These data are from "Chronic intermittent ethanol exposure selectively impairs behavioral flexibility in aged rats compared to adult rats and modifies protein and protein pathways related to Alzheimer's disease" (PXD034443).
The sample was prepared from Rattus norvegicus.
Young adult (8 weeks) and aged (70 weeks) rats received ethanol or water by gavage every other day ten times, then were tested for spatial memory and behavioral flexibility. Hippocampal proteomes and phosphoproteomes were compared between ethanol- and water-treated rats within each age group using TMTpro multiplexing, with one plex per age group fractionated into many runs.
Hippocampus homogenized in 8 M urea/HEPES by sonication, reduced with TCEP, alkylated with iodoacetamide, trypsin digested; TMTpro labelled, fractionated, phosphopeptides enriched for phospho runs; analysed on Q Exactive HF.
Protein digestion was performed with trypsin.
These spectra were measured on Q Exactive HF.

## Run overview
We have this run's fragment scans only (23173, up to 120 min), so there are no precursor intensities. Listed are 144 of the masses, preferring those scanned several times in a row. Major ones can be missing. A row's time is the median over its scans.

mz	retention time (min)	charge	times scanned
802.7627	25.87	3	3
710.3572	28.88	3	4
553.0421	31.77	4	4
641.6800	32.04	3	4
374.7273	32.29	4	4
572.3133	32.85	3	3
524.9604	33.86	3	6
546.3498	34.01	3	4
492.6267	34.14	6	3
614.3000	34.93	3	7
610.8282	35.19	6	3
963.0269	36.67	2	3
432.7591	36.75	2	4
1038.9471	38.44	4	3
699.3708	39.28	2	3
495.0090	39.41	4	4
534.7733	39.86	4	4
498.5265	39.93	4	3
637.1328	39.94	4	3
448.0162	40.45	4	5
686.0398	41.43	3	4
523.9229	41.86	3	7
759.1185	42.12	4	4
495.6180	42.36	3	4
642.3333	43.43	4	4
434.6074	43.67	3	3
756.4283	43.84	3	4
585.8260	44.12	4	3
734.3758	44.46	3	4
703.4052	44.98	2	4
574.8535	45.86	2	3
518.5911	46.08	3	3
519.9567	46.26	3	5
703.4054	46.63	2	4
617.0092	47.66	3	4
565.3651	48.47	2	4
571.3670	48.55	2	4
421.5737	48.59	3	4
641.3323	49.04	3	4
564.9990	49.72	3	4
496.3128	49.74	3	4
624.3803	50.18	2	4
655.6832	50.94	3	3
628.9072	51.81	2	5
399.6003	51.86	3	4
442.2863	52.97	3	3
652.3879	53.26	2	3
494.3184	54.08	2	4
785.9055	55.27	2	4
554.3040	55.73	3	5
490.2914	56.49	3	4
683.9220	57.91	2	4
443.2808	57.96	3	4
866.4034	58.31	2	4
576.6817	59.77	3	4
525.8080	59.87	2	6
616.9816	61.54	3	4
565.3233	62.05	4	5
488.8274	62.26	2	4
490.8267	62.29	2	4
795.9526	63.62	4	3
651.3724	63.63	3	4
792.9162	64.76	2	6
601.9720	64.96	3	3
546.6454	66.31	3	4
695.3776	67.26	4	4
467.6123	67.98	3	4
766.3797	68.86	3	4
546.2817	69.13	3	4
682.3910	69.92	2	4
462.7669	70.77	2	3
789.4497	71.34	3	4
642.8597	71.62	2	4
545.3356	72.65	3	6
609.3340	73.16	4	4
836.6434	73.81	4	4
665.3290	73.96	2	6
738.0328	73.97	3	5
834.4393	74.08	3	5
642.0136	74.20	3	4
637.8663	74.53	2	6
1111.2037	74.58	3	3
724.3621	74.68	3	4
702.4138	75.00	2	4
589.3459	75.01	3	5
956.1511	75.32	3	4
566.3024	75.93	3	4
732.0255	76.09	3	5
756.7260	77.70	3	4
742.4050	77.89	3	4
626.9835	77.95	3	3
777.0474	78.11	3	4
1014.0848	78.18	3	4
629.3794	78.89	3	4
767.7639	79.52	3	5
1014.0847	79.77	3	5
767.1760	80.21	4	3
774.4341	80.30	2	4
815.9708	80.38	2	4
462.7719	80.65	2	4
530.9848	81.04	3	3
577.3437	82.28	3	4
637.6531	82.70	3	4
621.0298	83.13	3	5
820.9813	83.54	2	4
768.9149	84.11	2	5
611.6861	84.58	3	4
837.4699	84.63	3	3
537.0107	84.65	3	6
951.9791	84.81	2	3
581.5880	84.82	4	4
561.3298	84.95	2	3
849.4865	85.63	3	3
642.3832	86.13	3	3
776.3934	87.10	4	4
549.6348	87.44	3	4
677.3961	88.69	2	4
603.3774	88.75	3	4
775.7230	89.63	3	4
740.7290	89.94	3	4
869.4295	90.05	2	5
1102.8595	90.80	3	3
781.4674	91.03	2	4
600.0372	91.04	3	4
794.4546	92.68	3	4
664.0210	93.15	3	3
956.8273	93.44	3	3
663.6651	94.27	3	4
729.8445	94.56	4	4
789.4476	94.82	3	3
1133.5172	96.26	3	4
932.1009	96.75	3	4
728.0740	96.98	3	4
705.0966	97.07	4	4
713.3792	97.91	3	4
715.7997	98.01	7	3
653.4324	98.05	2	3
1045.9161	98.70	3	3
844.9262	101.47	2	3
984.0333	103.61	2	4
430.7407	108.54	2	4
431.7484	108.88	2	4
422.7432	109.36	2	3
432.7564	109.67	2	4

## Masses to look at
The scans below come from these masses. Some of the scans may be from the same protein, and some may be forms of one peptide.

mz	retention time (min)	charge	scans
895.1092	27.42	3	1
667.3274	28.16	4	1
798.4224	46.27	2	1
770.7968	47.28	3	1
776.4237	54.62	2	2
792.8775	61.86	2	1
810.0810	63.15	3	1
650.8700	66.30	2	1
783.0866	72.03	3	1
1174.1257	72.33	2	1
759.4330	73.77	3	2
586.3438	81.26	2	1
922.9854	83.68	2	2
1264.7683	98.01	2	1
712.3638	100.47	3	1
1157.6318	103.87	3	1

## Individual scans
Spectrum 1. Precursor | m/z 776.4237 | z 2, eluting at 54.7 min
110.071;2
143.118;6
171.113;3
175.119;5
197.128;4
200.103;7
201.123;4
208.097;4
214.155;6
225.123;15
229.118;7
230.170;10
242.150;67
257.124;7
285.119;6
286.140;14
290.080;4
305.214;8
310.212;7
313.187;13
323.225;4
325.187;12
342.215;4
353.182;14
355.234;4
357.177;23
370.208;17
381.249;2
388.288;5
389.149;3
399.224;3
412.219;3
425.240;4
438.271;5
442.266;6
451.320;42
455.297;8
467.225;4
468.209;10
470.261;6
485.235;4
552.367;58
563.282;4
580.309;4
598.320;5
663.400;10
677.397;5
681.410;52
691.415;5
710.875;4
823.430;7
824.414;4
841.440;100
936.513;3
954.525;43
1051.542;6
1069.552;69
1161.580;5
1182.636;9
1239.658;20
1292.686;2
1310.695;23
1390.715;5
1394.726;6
Best match: LQAGIDLC[Carbamidomethyl]ETK[TMTpro]
Match confidence: 0.99
Peak identities: 451.32 -> y1 | 552.37 -> y2 | 681.41 -> y3 | 841.44 -> y4 | 954.53 -> y5 | 1069.55 -> y6 | 1182.64 -> y7 | 1239.66 -> y8 | 1310.70 -> y9 | 242.15 -> b2 | 313.19 -> b3 | 370.21 -> b4 | 598.32 -> b6 | 663.40 -> y3-H2O | 823.43 -> y4-H2O | 824.41 -> y4-NH3 | 936.51 -> y5-H2O | 1051.54 -> y6-H2O | 1292.69 -> y9-H2O | 710.88 -> y10-H2O^2+ | 225.12 -> b2-NH3 | 353.18 -> b4-NH3 | 580.31 -> b6-H2O | 214.16 -> a2 | 342.22 -> a4 | 143.12 -> GI-CO internal | 171.11 -> GI internal | 200.10 -> QA internal | 201.12 -> ID-CO internal | 229.12 -> ID internal | 257.12 -> QAG internal | 286.14 -> GID internal | 290.08 -> C[Carbamidomethyl]E internal | 357.18 -> AGID internal | 389.15 -> DLC[Carbamidomethyl] internal | 399.22 -> GIDL internal | 305.21 -> cleaved tag

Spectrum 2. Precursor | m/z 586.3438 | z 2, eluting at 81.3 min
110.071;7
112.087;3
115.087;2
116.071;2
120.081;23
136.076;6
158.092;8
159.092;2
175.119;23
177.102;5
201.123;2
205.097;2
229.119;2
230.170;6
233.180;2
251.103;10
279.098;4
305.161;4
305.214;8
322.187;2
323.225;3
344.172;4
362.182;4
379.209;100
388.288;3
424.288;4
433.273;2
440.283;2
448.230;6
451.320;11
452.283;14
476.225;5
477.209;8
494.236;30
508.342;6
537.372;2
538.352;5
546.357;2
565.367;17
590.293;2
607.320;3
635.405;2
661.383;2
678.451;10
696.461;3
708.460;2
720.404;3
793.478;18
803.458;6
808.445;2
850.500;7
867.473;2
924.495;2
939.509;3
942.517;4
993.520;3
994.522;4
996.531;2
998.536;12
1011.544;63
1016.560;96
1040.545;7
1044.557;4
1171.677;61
Best match: [TMTpro]-FLLN[Deamidated]GFR
Match confidence: 0.99
Peak identities: 175.12 -> y1 | 322.19 -> y2 | 379.21 -> y3 | 494.24 -> y4 | 607.32 -> y5 | 720.40 -> y6 | 452.28 -> b1 | 565.37 -> b2 | 678.45 -> b3 | 793.48 -> b4 | 850.50 -> b5 | 158.09 -> y1-NH3 | 305.16 -> y2-NH3 | 362.18 -> y3-NH3 | 476.23 -> y4-H2O | 477.21 -> y4-NH3 | 590.29 -> y5-NH3 | 424.29 -> a1 | 537.37 -> a2 | 1171.68 -> p | 177.10 -> GF-CO internal | 201.12 -> LN[Deamidated]-CO internal | 205.10 -> GF internal | 229.12 -> LN[Deamidated] internal | 112.09 -> Imm-R-NH3 | 120.08 -> Imm-F | 305.21 -> cleaved tag

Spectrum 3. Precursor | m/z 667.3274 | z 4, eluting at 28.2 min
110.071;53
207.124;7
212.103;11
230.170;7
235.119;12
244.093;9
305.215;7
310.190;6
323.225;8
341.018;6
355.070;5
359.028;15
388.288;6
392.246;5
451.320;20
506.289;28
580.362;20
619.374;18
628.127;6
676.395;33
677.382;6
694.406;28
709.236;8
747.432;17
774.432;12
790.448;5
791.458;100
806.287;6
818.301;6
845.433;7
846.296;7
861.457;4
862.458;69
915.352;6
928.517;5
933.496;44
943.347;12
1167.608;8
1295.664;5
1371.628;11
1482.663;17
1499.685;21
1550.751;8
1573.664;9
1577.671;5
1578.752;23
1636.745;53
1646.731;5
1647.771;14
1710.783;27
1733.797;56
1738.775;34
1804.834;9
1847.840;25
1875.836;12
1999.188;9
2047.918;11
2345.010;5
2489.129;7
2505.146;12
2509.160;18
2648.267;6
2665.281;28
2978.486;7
Best match: [TMTpro]-SNLGADAPHQN[Ammonia-loss]GEC[Carbamidomethyl]HPNEK[TMTpro]
Match confidence: 0.70
Alternative assignments: none of these (prob. 0.30)
Peak identities: 451.32 -> y1 | 580.36 -> y2 | 694.41 -> y3 | 791.46 -> y4 | 928.52 -> y5 | 1371.63 -> y9 | 1499.69 -> y10 | 1636.75 -> y11 | 1733.80 -> y12 | 1804.83 -> y13 | 2047.92 -> y16 | 392.25 -> b1 | 506.29 -> b2 | 619.37 -> b3 | 676.40 -> b4 | 747.43 -> b5 | 862.46 -> b6 | 933.50 -> b7 | 1167.61 -> b9 | 1295.66 -> b10 | 1578.75 -> b13 | 1738.78 -> b14 | 1875.84 -> b15 | 677.38 -> y3-NH3 | 774.43 -> y4-NH3 | 1482.66 -> y10-NH3 | 845.43 -> b6-NH3 | 1550.75 -> a13 | 1710.78 -> a14 | 1847.84 -> a15 | 207.12 -> PH-CO internal | 212.10 -> PN internal | 235.12 -> PH internal | 244.09 -> NE internal | 110.07 -> Imm-H | 305.22 -> cleaved tag

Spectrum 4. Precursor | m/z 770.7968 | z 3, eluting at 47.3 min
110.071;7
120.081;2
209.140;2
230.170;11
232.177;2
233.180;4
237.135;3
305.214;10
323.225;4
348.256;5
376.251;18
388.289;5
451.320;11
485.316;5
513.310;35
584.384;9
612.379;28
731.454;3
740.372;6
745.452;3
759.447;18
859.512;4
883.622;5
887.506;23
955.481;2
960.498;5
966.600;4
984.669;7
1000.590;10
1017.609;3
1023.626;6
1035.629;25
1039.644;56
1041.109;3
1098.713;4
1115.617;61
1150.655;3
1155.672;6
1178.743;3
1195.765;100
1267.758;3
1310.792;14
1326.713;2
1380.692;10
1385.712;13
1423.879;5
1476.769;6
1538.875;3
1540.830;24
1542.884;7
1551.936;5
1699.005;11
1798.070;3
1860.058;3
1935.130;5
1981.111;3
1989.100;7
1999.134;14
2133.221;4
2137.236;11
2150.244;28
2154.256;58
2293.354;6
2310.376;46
Best match: [TMTpro]-AHVFQIDPNTK[TMTpro]K[TMTpro]
Match confidence: 0.99
Peak identities: 451.32 -> y1 | 883.62 -> y2 | 984.67 -> y3 | 1098.71 -> y4 | 1195.77 -> y5 | 1310.79 -> y6 | 1423.88 -> y7 | 1551.94 -> y8 | 1699.01 -> y9 | 1798.07 -> y10 | 1935.13 -> y11 | 376.25 -> b1 | 513.31 -> b2 | 612.38 -> b3 | 759.45 -> b4 | 887.51 -> b5 | 1000.59 -> b6 | 1115.62 -> b7 | 1326.71 -> b9 | 1860.06 -> b11 | 1178.74 -> y5-NH3 | 348.26 -> a1 | 485.32 -> a2 | 584.38 -> a3 | 731.45 -> a4 | 859.51 -> a5 | 2310.38 -> p | 209.14 -> HV-CO internal | 237.14 -> HV internal | 745.45 -> PNTK[TMTpro] internal | 110.07 -> Imm-H | 120.08 -> Imm-F | 305.21 -> cleaved tag

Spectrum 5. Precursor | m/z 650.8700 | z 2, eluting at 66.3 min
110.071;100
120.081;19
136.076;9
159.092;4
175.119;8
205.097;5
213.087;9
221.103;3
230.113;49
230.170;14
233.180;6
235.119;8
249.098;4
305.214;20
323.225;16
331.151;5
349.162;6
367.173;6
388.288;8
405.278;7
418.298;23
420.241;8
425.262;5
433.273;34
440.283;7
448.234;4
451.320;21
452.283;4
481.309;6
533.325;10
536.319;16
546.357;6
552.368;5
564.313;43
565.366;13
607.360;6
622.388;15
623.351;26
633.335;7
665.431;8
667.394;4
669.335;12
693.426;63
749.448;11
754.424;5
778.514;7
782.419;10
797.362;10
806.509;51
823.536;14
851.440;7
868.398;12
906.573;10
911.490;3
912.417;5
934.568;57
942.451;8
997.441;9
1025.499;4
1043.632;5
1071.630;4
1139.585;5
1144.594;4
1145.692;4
Best match: [TMTpro]-LFGALQHPN
Match confidence: 0.99
Peak identities: 230.11 -> y2 | 367.17 -> y3 | 418.30 -> b1 | 565.37 -> b2 | 622.39 -> b3 | 693.43 -> b4 | 806.51 -> b5 | 934.57 -> b6 | 1071.63 -> b7 | 536.32 -> b7^2+ | 213.09 -> y2-NH3 | 349.16 -> y3-H2O | 665.43 -> a4 | 778.51 -> a5 | 906.57 -> a6 | 1043.63 -> a7 | 205.10 -> FG internal | 235.12 -> HP internal | 110.07 -> Imm-H | 120.08 -> Imm-F | 305.21 -> cleaved tag

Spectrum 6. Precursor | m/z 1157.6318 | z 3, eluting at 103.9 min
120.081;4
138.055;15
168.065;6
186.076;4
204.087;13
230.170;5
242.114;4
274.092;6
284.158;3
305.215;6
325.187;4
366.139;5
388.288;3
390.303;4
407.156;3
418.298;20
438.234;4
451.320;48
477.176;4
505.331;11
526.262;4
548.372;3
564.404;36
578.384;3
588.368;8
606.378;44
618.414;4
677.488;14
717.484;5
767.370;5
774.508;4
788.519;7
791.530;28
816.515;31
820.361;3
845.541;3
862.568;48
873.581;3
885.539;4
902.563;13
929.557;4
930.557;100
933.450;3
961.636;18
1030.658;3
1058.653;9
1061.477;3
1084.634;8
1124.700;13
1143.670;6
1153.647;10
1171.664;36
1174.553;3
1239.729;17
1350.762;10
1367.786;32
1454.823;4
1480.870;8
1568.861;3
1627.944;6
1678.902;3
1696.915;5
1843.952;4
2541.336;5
Best match: [TMTpro]-ISTPLNPGSPVSNQM[Oxidation]FIQDYVANLLK[TMTpro]
Match confidence: 0.99
Peak identities: 451.32 -> y1 | 564.40 -> y2 | 677.49 -> y3 | 791.53 -> y4 | 862.57 -> y5 | 961.64 -> y6 | 1124.70 -> y7 | 1239.73 -> y8 | 1480.87 -> y10 | 1627.94 -> y11 | 2541.34 -> y20 | 418.30 -> b1 | 505.33 -> b2 | 606.38 -> b3 | 816.52 -> b5 | 930.56 -> b6 | 1084.63 -> b8 | 1171.66 -> b9 | 1367.79 -> b11 | 1454.82 -> b12 | 1568.86 -> b13 | 1696.92 -> b14 | 1843.95 -> b15 | 774.51 -> y4-NH3 | 845.54 -> y5-NH3 | 588.37 -> b3-H2O | 1153.65 -> b9-H2O | 1350.76 -> b11-NH3 | 1678.90 -> b14-H2O | 390.30 -> a1 | 578.38 -> a3 | 788.52 -> a5 | 902.56 -> a6 | 1143.67 -> a9 | 242.11 -> PGS internal | 284.16 -> SPV internal | 325.19 -> PLN internal | 407.16 -> QDY internal | 438.23 -> PGSPV internal | 477.18 -> SNQM[Oxidation] internal | 526.26 -> PVSNQ internal | 120.08 -> Imm-F | 305.22 -> cleaved tag

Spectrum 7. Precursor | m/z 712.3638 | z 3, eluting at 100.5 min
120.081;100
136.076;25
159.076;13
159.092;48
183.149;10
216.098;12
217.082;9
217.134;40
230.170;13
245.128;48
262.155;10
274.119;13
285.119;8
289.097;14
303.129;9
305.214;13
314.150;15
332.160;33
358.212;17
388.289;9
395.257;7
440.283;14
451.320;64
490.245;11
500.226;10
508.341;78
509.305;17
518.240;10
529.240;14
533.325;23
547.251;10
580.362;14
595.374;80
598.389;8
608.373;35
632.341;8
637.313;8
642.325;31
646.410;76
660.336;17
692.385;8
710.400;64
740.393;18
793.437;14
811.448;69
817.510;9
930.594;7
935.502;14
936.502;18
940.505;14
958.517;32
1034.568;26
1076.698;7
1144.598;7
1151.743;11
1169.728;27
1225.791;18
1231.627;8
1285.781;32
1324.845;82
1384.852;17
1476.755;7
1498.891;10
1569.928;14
Best match: TGGSPFLPFSWFTDSGK[TMTpro]
Match confidence: 0.99
Peak identities: 451.32 -> y1 | 508.34 -> y2 | 595.37 -> y3 | 710.40 -> y4 | 811.45 -> y5 | 958.52 -> y6 | 1144.60 -> y7 | 1231.63 -> y8 | 159.08 -> b2 | 216.10 -> b3 | 303.13 -> b4 | 547.25 -> b6 | 660.34 -> b7 | 692.39 -> y4-H2O | 793.44 -> y5-H2O | 940.51 -> y6-H2O | 285.12 -> b4-H2O | 529.24 -> b6-H2O | 642.33 -> b7-H2O | 632.34 -> a7 | 217.08 -> TD internal | 217.13 -> PF-CO internal | 245.13 -> PF internal | 274.12 -> SW internal | 314.15 -> SPF-H2O internal | 332.16 -> SPF internal | 358.21 -> PFL internal | 518.24 -> PFSW internal | 120.08 -> Imm-F | 159.09 -> Imm-W | 305.21 -> cleaved tag

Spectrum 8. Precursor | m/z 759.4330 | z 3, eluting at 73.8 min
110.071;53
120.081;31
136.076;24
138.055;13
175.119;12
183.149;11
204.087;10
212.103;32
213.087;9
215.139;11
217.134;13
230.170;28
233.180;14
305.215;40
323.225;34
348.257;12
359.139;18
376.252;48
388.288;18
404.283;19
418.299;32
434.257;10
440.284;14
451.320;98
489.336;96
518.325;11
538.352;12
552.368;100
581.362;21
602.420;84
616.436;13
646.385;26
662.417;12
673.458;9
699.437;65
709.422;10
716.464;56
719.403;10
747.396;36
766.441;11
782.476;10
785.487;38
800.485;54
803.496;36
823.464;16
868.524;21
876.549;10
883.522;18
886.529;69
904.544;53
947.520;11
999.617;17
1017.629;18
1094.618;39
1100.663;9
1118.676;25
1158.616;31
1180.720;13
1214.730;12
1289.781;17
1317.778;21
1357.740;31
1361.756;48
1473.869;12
Best match: [TMTpro]-AIINSTITPNM[Oxidation]TFTK[TMTpro]
Match confidence: 0.99
Peak identities: 451.32 -> y1 | 552.37 -> y2 | 699.44 -> y3 | 800.49 -> y4 | 947.52 -> y5 | 1158.62 -> y7 | 376.25 -> b1 | 489.34 -> b2 | 602.42 -> b3 | 716.46 -> b4 | 803.50 -> b5 | 904.54 -> b6 | 1017.63 -> b7 | 1118.68 -> b8 | 782.48 -> y4-H2O | 883.52 -> y5-CH4SO | 1094.62 -> y7-CH4SO | 785.49 -> b5-H2O | 886.53 -> b6-H2O | 999.62 -> b7-H2O | 1100.66 -> b8-H2O | 348.26 -> a1 | 876.55 -> a6 | 212.10 -> PN internal | 215.14 -> TI internal | 359.14 -> PNM[Oxidation] internal | 120.08 -> Imm-F | 305.22 -> cleaved tag

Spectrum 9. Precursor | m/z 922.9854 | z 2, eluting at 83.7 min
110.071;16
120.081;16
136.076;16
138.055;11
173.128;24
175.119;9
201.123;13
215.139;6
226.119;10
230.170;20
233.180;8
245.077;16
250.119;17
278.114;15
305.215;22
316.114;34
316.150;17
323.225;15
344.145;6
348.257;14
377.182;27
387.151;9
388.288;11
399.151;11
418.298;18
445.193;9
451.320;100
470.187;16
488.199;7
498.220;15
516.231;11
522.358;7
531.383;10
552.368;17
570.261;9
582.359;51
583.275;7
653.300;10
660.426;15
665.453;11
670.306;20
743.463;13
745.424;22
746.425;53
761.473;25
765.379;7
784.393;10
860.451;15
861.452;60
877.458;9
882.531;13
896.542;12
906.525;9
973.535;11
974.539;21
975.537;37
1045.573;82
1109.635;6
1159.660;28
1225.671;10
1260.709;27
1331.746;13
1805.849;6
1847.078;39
Best match: TVDEAATLALDYMK[TMTpro]
Match confidence: 0.99
Peak identities: 451.32 -> y1 | 582.36 -> y2 | 745.42 -> y3 | 860.45 -> y4 | 973.54 -> y5 | 201.12 -> b2 | 316.15 -> b3 | 445.19 -> b4 | 516.23 -> b5 | 498.22 -> b5-H2O | 670.31 -> b7-H2O | 173.13 -> a2 | 316.11 -> DEA internal | 344.15 -> VDE internal | 387.15 -> DEAA internal | 136.08 -> Imm-Y | 305.22 -> cleaved tag

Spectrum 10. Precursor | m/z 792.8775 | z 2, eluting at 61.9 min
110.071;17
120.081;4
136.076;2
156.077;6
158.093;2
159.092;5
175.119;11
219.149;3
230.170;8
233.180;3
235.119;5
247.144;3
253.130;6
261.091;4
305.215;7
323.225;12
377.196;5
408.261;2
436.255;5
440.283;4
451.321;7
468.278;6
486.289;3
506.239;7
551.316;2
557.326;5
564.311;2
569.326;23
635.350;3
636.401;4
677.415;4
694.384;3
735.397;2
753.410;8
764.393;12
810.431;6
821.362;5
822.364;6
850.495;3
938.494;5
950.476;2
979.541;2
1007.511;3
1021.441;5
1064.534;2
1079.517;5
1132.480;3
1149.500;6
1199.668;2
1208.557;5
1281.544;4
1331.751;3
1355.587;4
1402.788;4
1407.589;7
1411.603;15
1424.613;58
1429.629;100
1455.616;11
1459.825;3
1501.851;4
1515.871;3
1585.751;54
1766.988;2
Best match: [TMTpro]-MQAEWEEMAR
Match confidence: 0.99
Peak identities: 175.12 -> y1 | 377.20 -> y3 | 506.24 -> y4 | 821.36 -> y6 | 1021.44 -> y8 | 1149.50 -> y9 | 436.26 -> b1 | 564.31 -> b2 | 635.35 -> b3 | 764.39 -> b4 | 950.48 -> b5 | 1079.52 -> b6 | 1208.56 -> b7 | 158.09 -> y1-NH3 | 1132.48 -> y9-NH3 | 408.26 -> a1 | 159.09 -> Imm-W | 305.22 -> cleaved tag

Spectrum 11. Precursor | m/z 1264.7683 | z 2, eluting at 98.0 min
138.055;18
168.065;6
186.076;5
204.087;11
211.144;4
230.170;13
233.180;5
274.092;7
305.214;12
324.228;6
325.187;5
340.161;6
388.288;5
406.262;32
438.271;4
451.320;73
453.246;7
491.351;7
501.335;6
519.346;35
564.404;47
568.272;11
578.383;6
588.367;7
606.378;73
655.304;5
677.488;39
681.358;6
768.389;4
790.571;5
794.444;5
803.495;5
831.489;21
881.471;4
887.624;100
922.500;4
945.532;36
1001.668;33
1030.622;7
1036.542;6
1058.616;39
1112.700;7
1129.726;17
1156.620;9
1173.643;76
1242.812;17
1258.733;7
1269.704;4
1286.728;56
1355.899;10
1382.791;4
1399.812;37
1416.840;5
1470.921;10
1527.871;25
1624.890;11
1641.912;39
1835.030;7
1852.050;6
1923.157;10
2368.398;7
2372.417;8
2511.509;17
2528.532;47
Best match: [TMTpro]-TISPQNIDILQNPLLIK[TMTpro]
Match confidence: 0.99
Peak identities: 451.32 -> y1 | 564.40 -> y2 | 677.49 -> y3 | 790.57 -> y4 | 887.62 -> y5 | 1001.67 -> y6 | 1129.73 -> y7 | 1242.81 -> y8 | 1355.90 -> y9 | 1470.92 -> y10 | 1923.16 -> y14 | 406.26 -> b1 | 519.35 -> b2 | 606.38 -> b3 | 831.49 -> b5 | 945.53 -> b6 | 1058.62 -> b7 | 1173.64 -> b8 | 1286.73 -> b9 | 1399.81 -> b10 | 1527.87 -> b11 | 1641.91 -> b12 | 1852.05 -> b14 | 1112.70 -> y7-NH3 | 501.34 -> b2-H2O | 588.37 -> b3-H2O | 1156.62 -> b8-NH3 | 1269.70 -> b9-NH3 | 1382.79 -> b10-NH3 | 1624.89 -> b12-NH3 | 1835.03 -> b14-NH3 | 491.35 -> a2 | 578.38 -> a3 | 803.50 -> a5 | 1030.62 -> a7 | 1258.73 -> a9 | 2528.53 -> p | 211.14 -> PL internal | 324.23 -> PLL internal | 325.19 -> NPL internal | 340.16 -> PQN internal | 438.27 -> NPLL internal | 453.25 -> PQNI internal | 568.27 -> PQNID internal | 681.36 -> PQNIDI internal | 305.21 -> cleaved tag

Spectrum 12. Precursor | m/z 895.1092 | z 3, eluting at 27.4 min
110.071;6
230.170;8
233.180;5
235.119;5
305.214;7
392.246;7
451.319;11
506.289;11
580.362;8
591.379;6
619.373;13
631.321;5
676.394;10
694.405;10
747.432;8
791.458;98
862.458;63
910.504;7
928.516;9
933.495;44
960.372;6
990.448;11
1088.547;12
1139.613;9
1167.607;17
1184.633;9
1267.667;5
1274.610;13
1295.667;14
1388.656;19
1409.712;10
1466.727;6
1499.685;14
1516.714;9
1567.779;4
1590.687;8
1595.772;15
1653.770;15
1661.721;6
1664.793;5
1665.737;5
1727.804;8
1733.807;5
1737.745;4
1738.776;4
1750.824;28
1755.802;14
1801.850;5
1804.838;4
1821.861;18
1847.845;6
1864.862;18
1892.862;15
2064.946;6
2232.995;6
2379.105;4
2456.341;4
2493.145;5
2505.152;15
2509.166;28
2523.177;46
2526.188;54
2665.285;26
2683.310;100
Best match: [TMTpro]-SNLGADAPHQNGEC[Carbamidomethyl]HPNEK[TMTpro]
Match confidence: 0.99
Peak identities: 451.32 -> y1 | 580.36 -> y2 | 694.41 -> y3 | 791.46 -> y4 | 928.52 -> y5 | 1088.55 -> y6 | 1274.61 -> y8 | 1388.66 -> y9 | 1516.71 -> y10 | 1653.77 -> y11 | 1750.82 -> y12 | 1821.86 -> y13 | 2064.95 -> y16 | 392.25 -> b1 | 506.29 -> b2 | 619.37 -> b3 | 676.39 -> b4 | 747.43 -> b5 | 862.46 -> b6 | 933.50 -> b7 | 1167.61 -> b9 | 1295.67 -> b10 | 1409.71 -> b11 | 1466.73 -> b12 | 1595.77 -> b13 | 1755.80 -> b14 | 1892.86 -> b15 | 2233.00 -> b18 | 910.50 -> y5-H2O | 1499.69 -> y10-NH3 | 1733.81 -> y12-NH3 | 1804.84 -> y13-NH3 | 1738.78 -> b14-NH3 | 591.38 -> a3 | 1139.61 -> a9 | 1267.67 -> a10 | 1567.78 -> a13 | 1727.80 -> a14 | 1864.86 -> a15 | 2683.31 -> p | 235.12 -> PH internal | 110.07 -> Imm-H | 305.21 -> cleaved tag

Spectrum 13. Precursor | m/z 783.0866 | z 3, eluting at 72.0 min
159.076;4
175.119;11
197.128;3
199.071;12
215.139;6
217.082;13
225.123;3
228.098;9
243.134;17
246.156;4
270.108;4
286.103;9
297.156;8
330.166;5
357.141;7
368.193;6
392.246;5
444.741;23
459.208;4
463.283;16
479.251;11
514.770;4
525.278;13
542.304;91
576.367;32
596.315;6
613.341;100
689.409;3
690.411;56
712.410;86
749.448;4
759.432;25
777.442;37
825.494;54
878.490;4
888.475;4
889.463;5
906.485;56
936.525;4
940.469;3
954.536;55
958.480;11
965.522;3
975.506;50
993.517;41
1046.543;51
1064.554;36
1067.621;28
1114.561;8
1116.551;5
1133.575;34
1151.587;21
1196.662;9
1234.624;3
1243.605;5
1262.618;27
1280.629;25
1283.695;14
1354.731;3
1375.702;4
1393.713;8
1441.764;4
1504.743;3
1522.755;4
Best match: [TMTpro]-SALNSESASELELVAPAQAR
Match confidence: 0.99
Peak identities: 175.12 -> y1 | 246.16 -> y2 | 542.30 -> y5 | 613.34 -> y6 | 712.41 -> y7 | 825.49 -> y8 | 954.54 -> y9 | 1067.62 -> y10 | 1196.66 -> y11 | 1283.70 -> y12 | 1354.73 -> y13 | 1441.76 -> y14 | 392.25 -> b1 | 463.28 -> b2 | 576.37 -> b3 | 690.41 -> b4 | 777.44 -> b5 | 906.49 -> b6 | 993.52 -> b7 | 1064.55 -> b8 | 1151.59 -> b9 | 1280.63 -> b10 | 1393.71 -> b11 | 1522.76 -> b12 | 525.28 -> y5-NH3 | 596.32 -> y6-NH3 | 936.53 -> y9-H2O | 759.43 -> b5-H2O | 888.48 -> b6-H2O | 889.46 -> b6-NH3 | 975.51 -> b7-H2O | 1046.54 -> b8-H2O | 1133.58 -> b9-H2O | 1262.62 -> b10-H2O | 1375.70 -> b11-H2O | 1504.74 -> b12-H2O | 749.45 -> a5 | 878.49 -> a6 | 965.52 -> a7 | 159.08 -> SA internal | 199.07 -> SE-H2O internal | 215.14 -> EL-CO internal | 217.08 -> SE internal | 225.12 -> EL-H2O internal | 243.13 -> EL internal | 297.16 -> PAQ internal | 330.17 -> SEL internal | 368.19 -> APAQ internal | 459.21 -> SELE internal

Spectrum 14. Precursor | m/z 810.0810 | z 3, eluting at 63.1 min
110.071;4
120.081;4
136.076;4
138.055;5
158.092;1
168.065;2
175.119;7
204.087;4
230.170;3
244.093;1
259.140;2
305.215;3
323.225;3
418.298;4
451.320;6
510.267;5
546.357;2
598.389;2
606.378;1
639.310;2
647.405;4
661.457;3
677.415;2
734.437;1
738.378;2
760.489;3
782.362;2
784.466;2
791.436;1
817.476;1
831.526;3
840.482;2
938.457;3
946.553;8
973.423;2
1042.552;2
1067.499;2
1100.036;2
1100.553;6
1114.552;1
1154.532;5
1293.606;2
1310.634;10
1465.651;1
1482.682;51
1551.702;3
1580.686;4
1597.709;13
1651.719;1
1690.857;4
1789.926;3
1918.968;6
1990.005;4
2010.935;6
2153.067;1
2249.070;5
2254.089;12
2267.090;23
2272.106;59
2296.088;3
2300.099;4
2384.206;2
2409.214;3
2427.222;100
Best match: [TMTpro]-LGATLAN[Deamidated]GDRSEEAVEAYTR
Match confidence: 0.99
Peak identities: 175.12 -> y1 | 510.27 -> y4 | 639.31 -> y5 | 738.38 -> y6 | 938.46 -> y8 | 1067.50 -> y9 | 1154.53 -> y10 | 1310.63 -> y11 | 1482.68 -> y13 | 1597.71 -> y14 | 2010.94 -> y19 | 418.30 -> b1 | 546.36 -> b3 | 647.41 -> b4 | 760.49 -> b5 | 831.53 -> b6 | 946.55 -> b7 | 1690.86 -> b14 | 1789.93 -> b15 | 1918.97 -> b16 | 1990.01 -> b17 | 2153.07 -> b18 | 158.09 -> y1-NH3 | 259.14 -> y2-NH3 | 1293.61 -> y11-NH3 | 1465.65 -> y13-NH3 | 1580.69 -> y14-NH3 | 1651.72 -> y15-NH3 | 244.09 -> AN[Deamidated]G internal | 136.08 -> Imm-Y | 305.22 -> cleaved tag

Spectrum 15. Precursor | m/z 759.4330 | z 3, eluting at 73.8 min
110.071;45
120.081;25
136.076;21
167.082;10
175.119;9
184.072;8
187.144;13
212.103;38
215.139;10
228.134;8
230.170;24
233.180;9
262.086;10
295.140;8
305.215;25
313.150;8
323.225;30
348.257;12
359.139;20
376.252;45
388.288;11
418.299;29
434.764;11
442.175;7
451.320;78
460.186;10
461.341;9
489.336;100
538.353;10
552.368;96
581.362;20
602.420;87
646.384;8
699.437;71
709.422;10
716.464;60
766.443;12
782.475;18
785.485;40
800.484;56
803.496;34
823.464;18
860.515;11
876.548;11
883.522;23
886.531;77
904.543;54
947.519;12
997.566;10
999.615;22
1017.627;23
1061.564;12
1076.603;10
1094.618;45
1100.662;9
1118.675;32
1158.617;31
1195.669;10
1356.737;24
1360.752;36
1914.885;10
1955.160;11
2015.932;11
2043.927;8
Same precursor as scan 8 and at about the same time. Shared peaks include scan 8's b7, b8, y1, y2, y3, y4, y5 and y7.
Best match: [TMTpro]-AIINSTITPNM[Oxidation]TFTK[TMTpro]
Match confidence: 0.99
Peak identities: 451.32 -> y1 | 552.37 -> y2 | 699.44 -> y3 | 800.48 -> y4 | 947.52 -> y5 | 1061.56 -> y6 | 1158.62 -> y7 | 376.25 -> b1 | 489.34 -> b2 | 602.42 -> b3 | 716.46 -> b4 | 803.50 -> b5 | 904.54 -> b6 | 1017.63 -> b7 | 1118.68 -> b8 | 782.48 -> y4-H2O | 883.52 -> y5-CH4SO | 997.57 -> y6-CH4SO | 1094.62 -> y7-CH4SO | 1195.67 -> y8-CH4SO | 785.49 -> b5-H2O | 886.53 -> b6-H2O | 999.62 -> b7-H2O | 1100.66 -> b8-H2O | 348.26 -> a1 | 461.34 -> a2 | 876.55 -> a6 | 187.14 -> TI-CO internal | 212.10 -> PN internal | 215.14 -> TI internal | 228.13 -> IN internal | 262.09 -> NM[Oxidation] internal | 295.14 -> TPN-H2O internal | 313.15 -> TPN internal | 359.14 -> PNM[Oxidation] internal | 460.19 -> TPNM[Oxidation] internal | 120.08 -> Imm-F | 305.22 -> cleaved tag

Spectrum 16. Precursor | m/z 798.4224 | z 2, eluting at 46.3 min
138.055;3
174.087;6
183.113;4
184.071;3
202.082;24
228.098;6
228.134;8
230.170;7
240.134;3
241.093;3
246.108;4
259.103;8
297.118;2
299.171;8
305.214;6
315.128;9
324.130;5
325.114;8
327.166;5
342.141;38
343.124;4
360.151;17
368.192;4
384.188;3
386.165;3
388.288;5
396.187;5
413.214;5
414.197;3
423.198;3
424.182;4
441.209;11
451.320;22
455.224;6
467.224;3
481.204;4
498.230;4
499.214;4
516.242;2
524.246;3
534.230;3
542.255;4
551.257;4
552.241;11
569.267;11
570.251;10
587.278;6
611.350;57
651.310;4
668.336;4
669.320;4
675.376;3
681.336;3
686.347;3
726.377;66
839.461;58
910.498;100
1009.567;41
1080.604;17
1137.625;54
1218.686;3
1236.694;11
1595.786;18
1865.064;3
Best match: NSGTVGAVALDC[Carbamidomethyl]K[TMTpro]
Match confidence: 0.99
Peak identities: 451.32 -> y1 | 611.35 -> y2 | 726.38 -> y3 | 839.46 -> y4 | 910.50 -> y5 | 1009.57 -> y6 | 1080.60 -> y7 | 1137.63 -> y8 | 1236.69 -> y9 | 202.08 -> b2 | 259.10 -> b3 | 360.15 -> b4 | 516.24 -> b6 | 587.28 -> b7 | 686.35 -> b8 | 1218.69 -> y9-H2O | 184.07 -> b2-H2O | 241.09 -> b3-H2O | 342.14 -> b4-H2O | 343.12 -> b4-NH3 | 441.21 -> b5-H2O | 498.23 -> b6-H2O | 499.21 -> b6-NH3 | 569.27 -> b7-H2O | 570.25 -> b7-NH3 | 668.34 -> b8-H2O | 669.32 -> b8-NH3 | 174.09 -> a2 | 228.10 -> SGT-H2O internal | 228.13 -> VGA internal | 246.11 -> SGT internal | 299.17 -> GAVA internal | 305.21 -> cleaved tag

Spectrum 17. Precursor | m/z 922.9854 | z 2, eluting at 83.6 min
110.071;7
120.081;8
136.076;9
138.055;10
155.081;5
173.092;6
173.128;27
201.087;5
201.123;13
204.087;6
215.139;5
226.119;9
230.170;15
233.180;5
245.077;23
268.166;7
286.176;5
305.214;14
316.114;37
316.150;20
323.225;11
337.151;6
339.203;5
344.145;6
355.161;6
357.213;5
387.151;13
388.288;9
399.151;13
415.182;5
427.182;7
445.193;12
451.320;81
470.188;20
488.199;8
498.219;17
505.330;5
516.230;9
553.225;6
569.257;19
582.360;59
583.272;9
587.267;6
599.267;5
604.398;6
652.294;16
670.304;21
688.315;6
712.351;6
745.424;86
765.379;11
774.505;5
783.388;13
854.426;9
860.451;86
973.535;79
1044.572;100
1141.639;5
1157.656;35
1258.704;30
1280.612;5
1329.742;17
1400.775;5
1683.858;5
The same precursor as scan 9 and at about the same time. Recurring here: scan 9's b3, b4, b5, y1, y2, y3, y4 and y5.
Best match: TVDEAATLALDYMK[TMTpro]
Match confidence: 0.99
Peak identities: 451.32 -> y1 | 582.36 -> y2 | 745.42 -> y3 | 860.45 -> y4 | 973.54 -> y5 | 1044.57 -> y6 | 1157.66 -> y7 | 1258.70 -> y8 | 1329.74 -> y9 | 1400.78 -> y10 | 201.12 -> b2 | 316.15 -> b3 | 445.19 -> b4 | 516.23 -> b5 | 587.27 -> b6 | 688.32 -> b7 | 427.18 -> b4-H2O | 498.22 -> b5-H2O | 569.26 -> b6-H2O | 670.30 -> b7-H2O | 783.39 -> b8-H2O | 854.43 -> b9-H2O | 173.13 -> a2 | 155.08 -> AT-H2O internal | 173.09 -> AT internal | 201.09 -> EA internal | 215.14 -> TL internal | 245.08 -> DE internal | 268.17 -> ATL-H2O internal | 286.18 -> ATL internal | 316.11 -> DEA internal | 344.15 -> VDE internal | 357.21 -> AATL internal | 387.15 -> DEAA internal | 415.18 -> VDEA internal | 136.08 -> Imm-Y | 305.21 -> cleaved tag

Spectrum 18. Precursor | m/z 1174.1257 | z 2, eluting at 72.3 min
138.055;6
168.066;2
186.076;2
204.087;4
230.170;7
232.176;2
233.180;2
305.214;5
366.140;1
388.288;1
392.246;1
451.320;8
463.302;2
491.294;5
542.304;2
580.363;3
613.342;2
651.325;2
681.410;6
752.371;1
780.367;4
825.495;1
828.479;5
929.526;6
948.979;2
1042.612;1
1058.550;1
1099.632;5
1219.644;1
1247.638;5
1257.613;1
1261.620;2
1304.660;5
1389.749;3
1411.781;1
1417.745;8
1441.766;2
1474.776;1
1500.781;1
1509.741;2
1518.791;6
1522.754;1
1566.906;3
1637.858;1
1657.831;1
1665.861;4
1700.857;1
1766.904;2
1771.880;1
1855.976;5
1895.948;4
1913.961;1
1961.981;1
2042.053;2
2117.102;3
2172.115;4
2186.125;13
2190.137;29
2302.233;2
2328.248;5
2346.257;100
Same neutral mass as scan 13, at another charge and at about the same time. The peaks in common include scan 13's b1, b12, y5, y6, y8 and y14.
Best match: [TMTpro]-SALNSESASELELVAPAQAR
Match confidence: 0.90
Peak identities: 542.30 -> y5 | 613.34 -> y6 | 825.50 -> y8 | 1441.77 -> y14 | 1657.83 -> y16 | 1771.88 -> y17 | 392.25 -> b1 | 1522.75 -> b12 | 305.21 -> cleaved tag

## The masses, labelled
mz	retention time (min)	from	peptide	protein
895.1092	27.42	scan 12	[TMTpro]-SNLGADAPHQNGEC[Carbamidomethyl]HPNEK[TMTpro]	Hsph1
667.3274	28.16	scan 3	[TMTpro]-SNLGADAPHQN[Ammonia-loss]GEC[Carbamidomethyl]HPNEK[TMTpro] (uncertain)	Hsph1, if the peptide is right
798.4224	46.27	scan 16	NSGTVGAVALDC[Carbamidomethyl]K[TMTpro]	Asrgl1
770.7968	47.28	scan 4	[TMTpro]-AHVFQIDPNTK[TMTpro]K[TMTpro]	Homer1
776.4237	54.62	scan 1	LQAGIDLC[Carbamidomethyl]ETK[TMTpro]	Asrgl1
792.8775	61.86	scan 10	[TMTpro]-MQAEWEEMAR	Pex5l
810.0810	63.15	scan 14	[TMTpro]-LGATLAN[Deamidated]GDRSEEAVEAYTR	Pex5l
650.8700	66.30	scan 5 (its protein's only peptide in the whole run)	[TMTpro]-LFGALQHPN	Map3k10 (rests on one peptide)
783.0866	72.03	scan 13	[TMTpro]-SALNSESASELELVAPAQAR	Pex5l
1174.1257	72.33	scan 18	[TMTpro]-SALNSESASELELVAPAQAR	Pex5l
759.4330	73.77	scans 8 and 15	[TMTpro]-AIINSTITPNM[Oxidation]TFTK[TMTpro]	Homer1
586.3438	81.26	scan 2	[TMTpro]-FLLN[Deamidated]GFR	Raf1
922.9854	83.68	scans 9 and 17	TVDEAATLALDYMK[TMTpro]	Asrgl1
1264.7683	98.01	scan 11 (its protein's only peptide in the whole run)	[TMTpro]-TISPQNIDILQNPLLIK[TMTpro]	Naga (rests on one peptide)
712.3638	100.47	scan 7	TGGSPFLPFSWFTDSGK[TMTpro]	Samd14
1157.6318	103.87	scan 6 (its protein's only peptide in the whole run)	[TMTpro]-ISTPLNPGSPVSNQM[Oxidation]FIQDYVANLLK[TMTpro]	Xpo1 (rests on one peptide)

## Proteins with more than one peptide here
- Scans 1, 9, 16 and 17: 3 peptides of Isoaspartyl peptidase/L-asparaginase (Asrgl1, Q8VI04). These scans cover residues 188-200, 266-279 and 316-326 of its 333 residues.
- Scans 4, 8 and 15: 2 peptides of Homer protein homolog 1 (Homer1, Q9Z214). These scans cover residues 11-22 and 55-69 of its 366 residues.
- Scans 10, 13, 14 and 18: 3 peptides of PEX5-related protein (Pex5l, Q925N3). These scans cover residues 201-220, 259-268 and 490-509 of its 602 residues.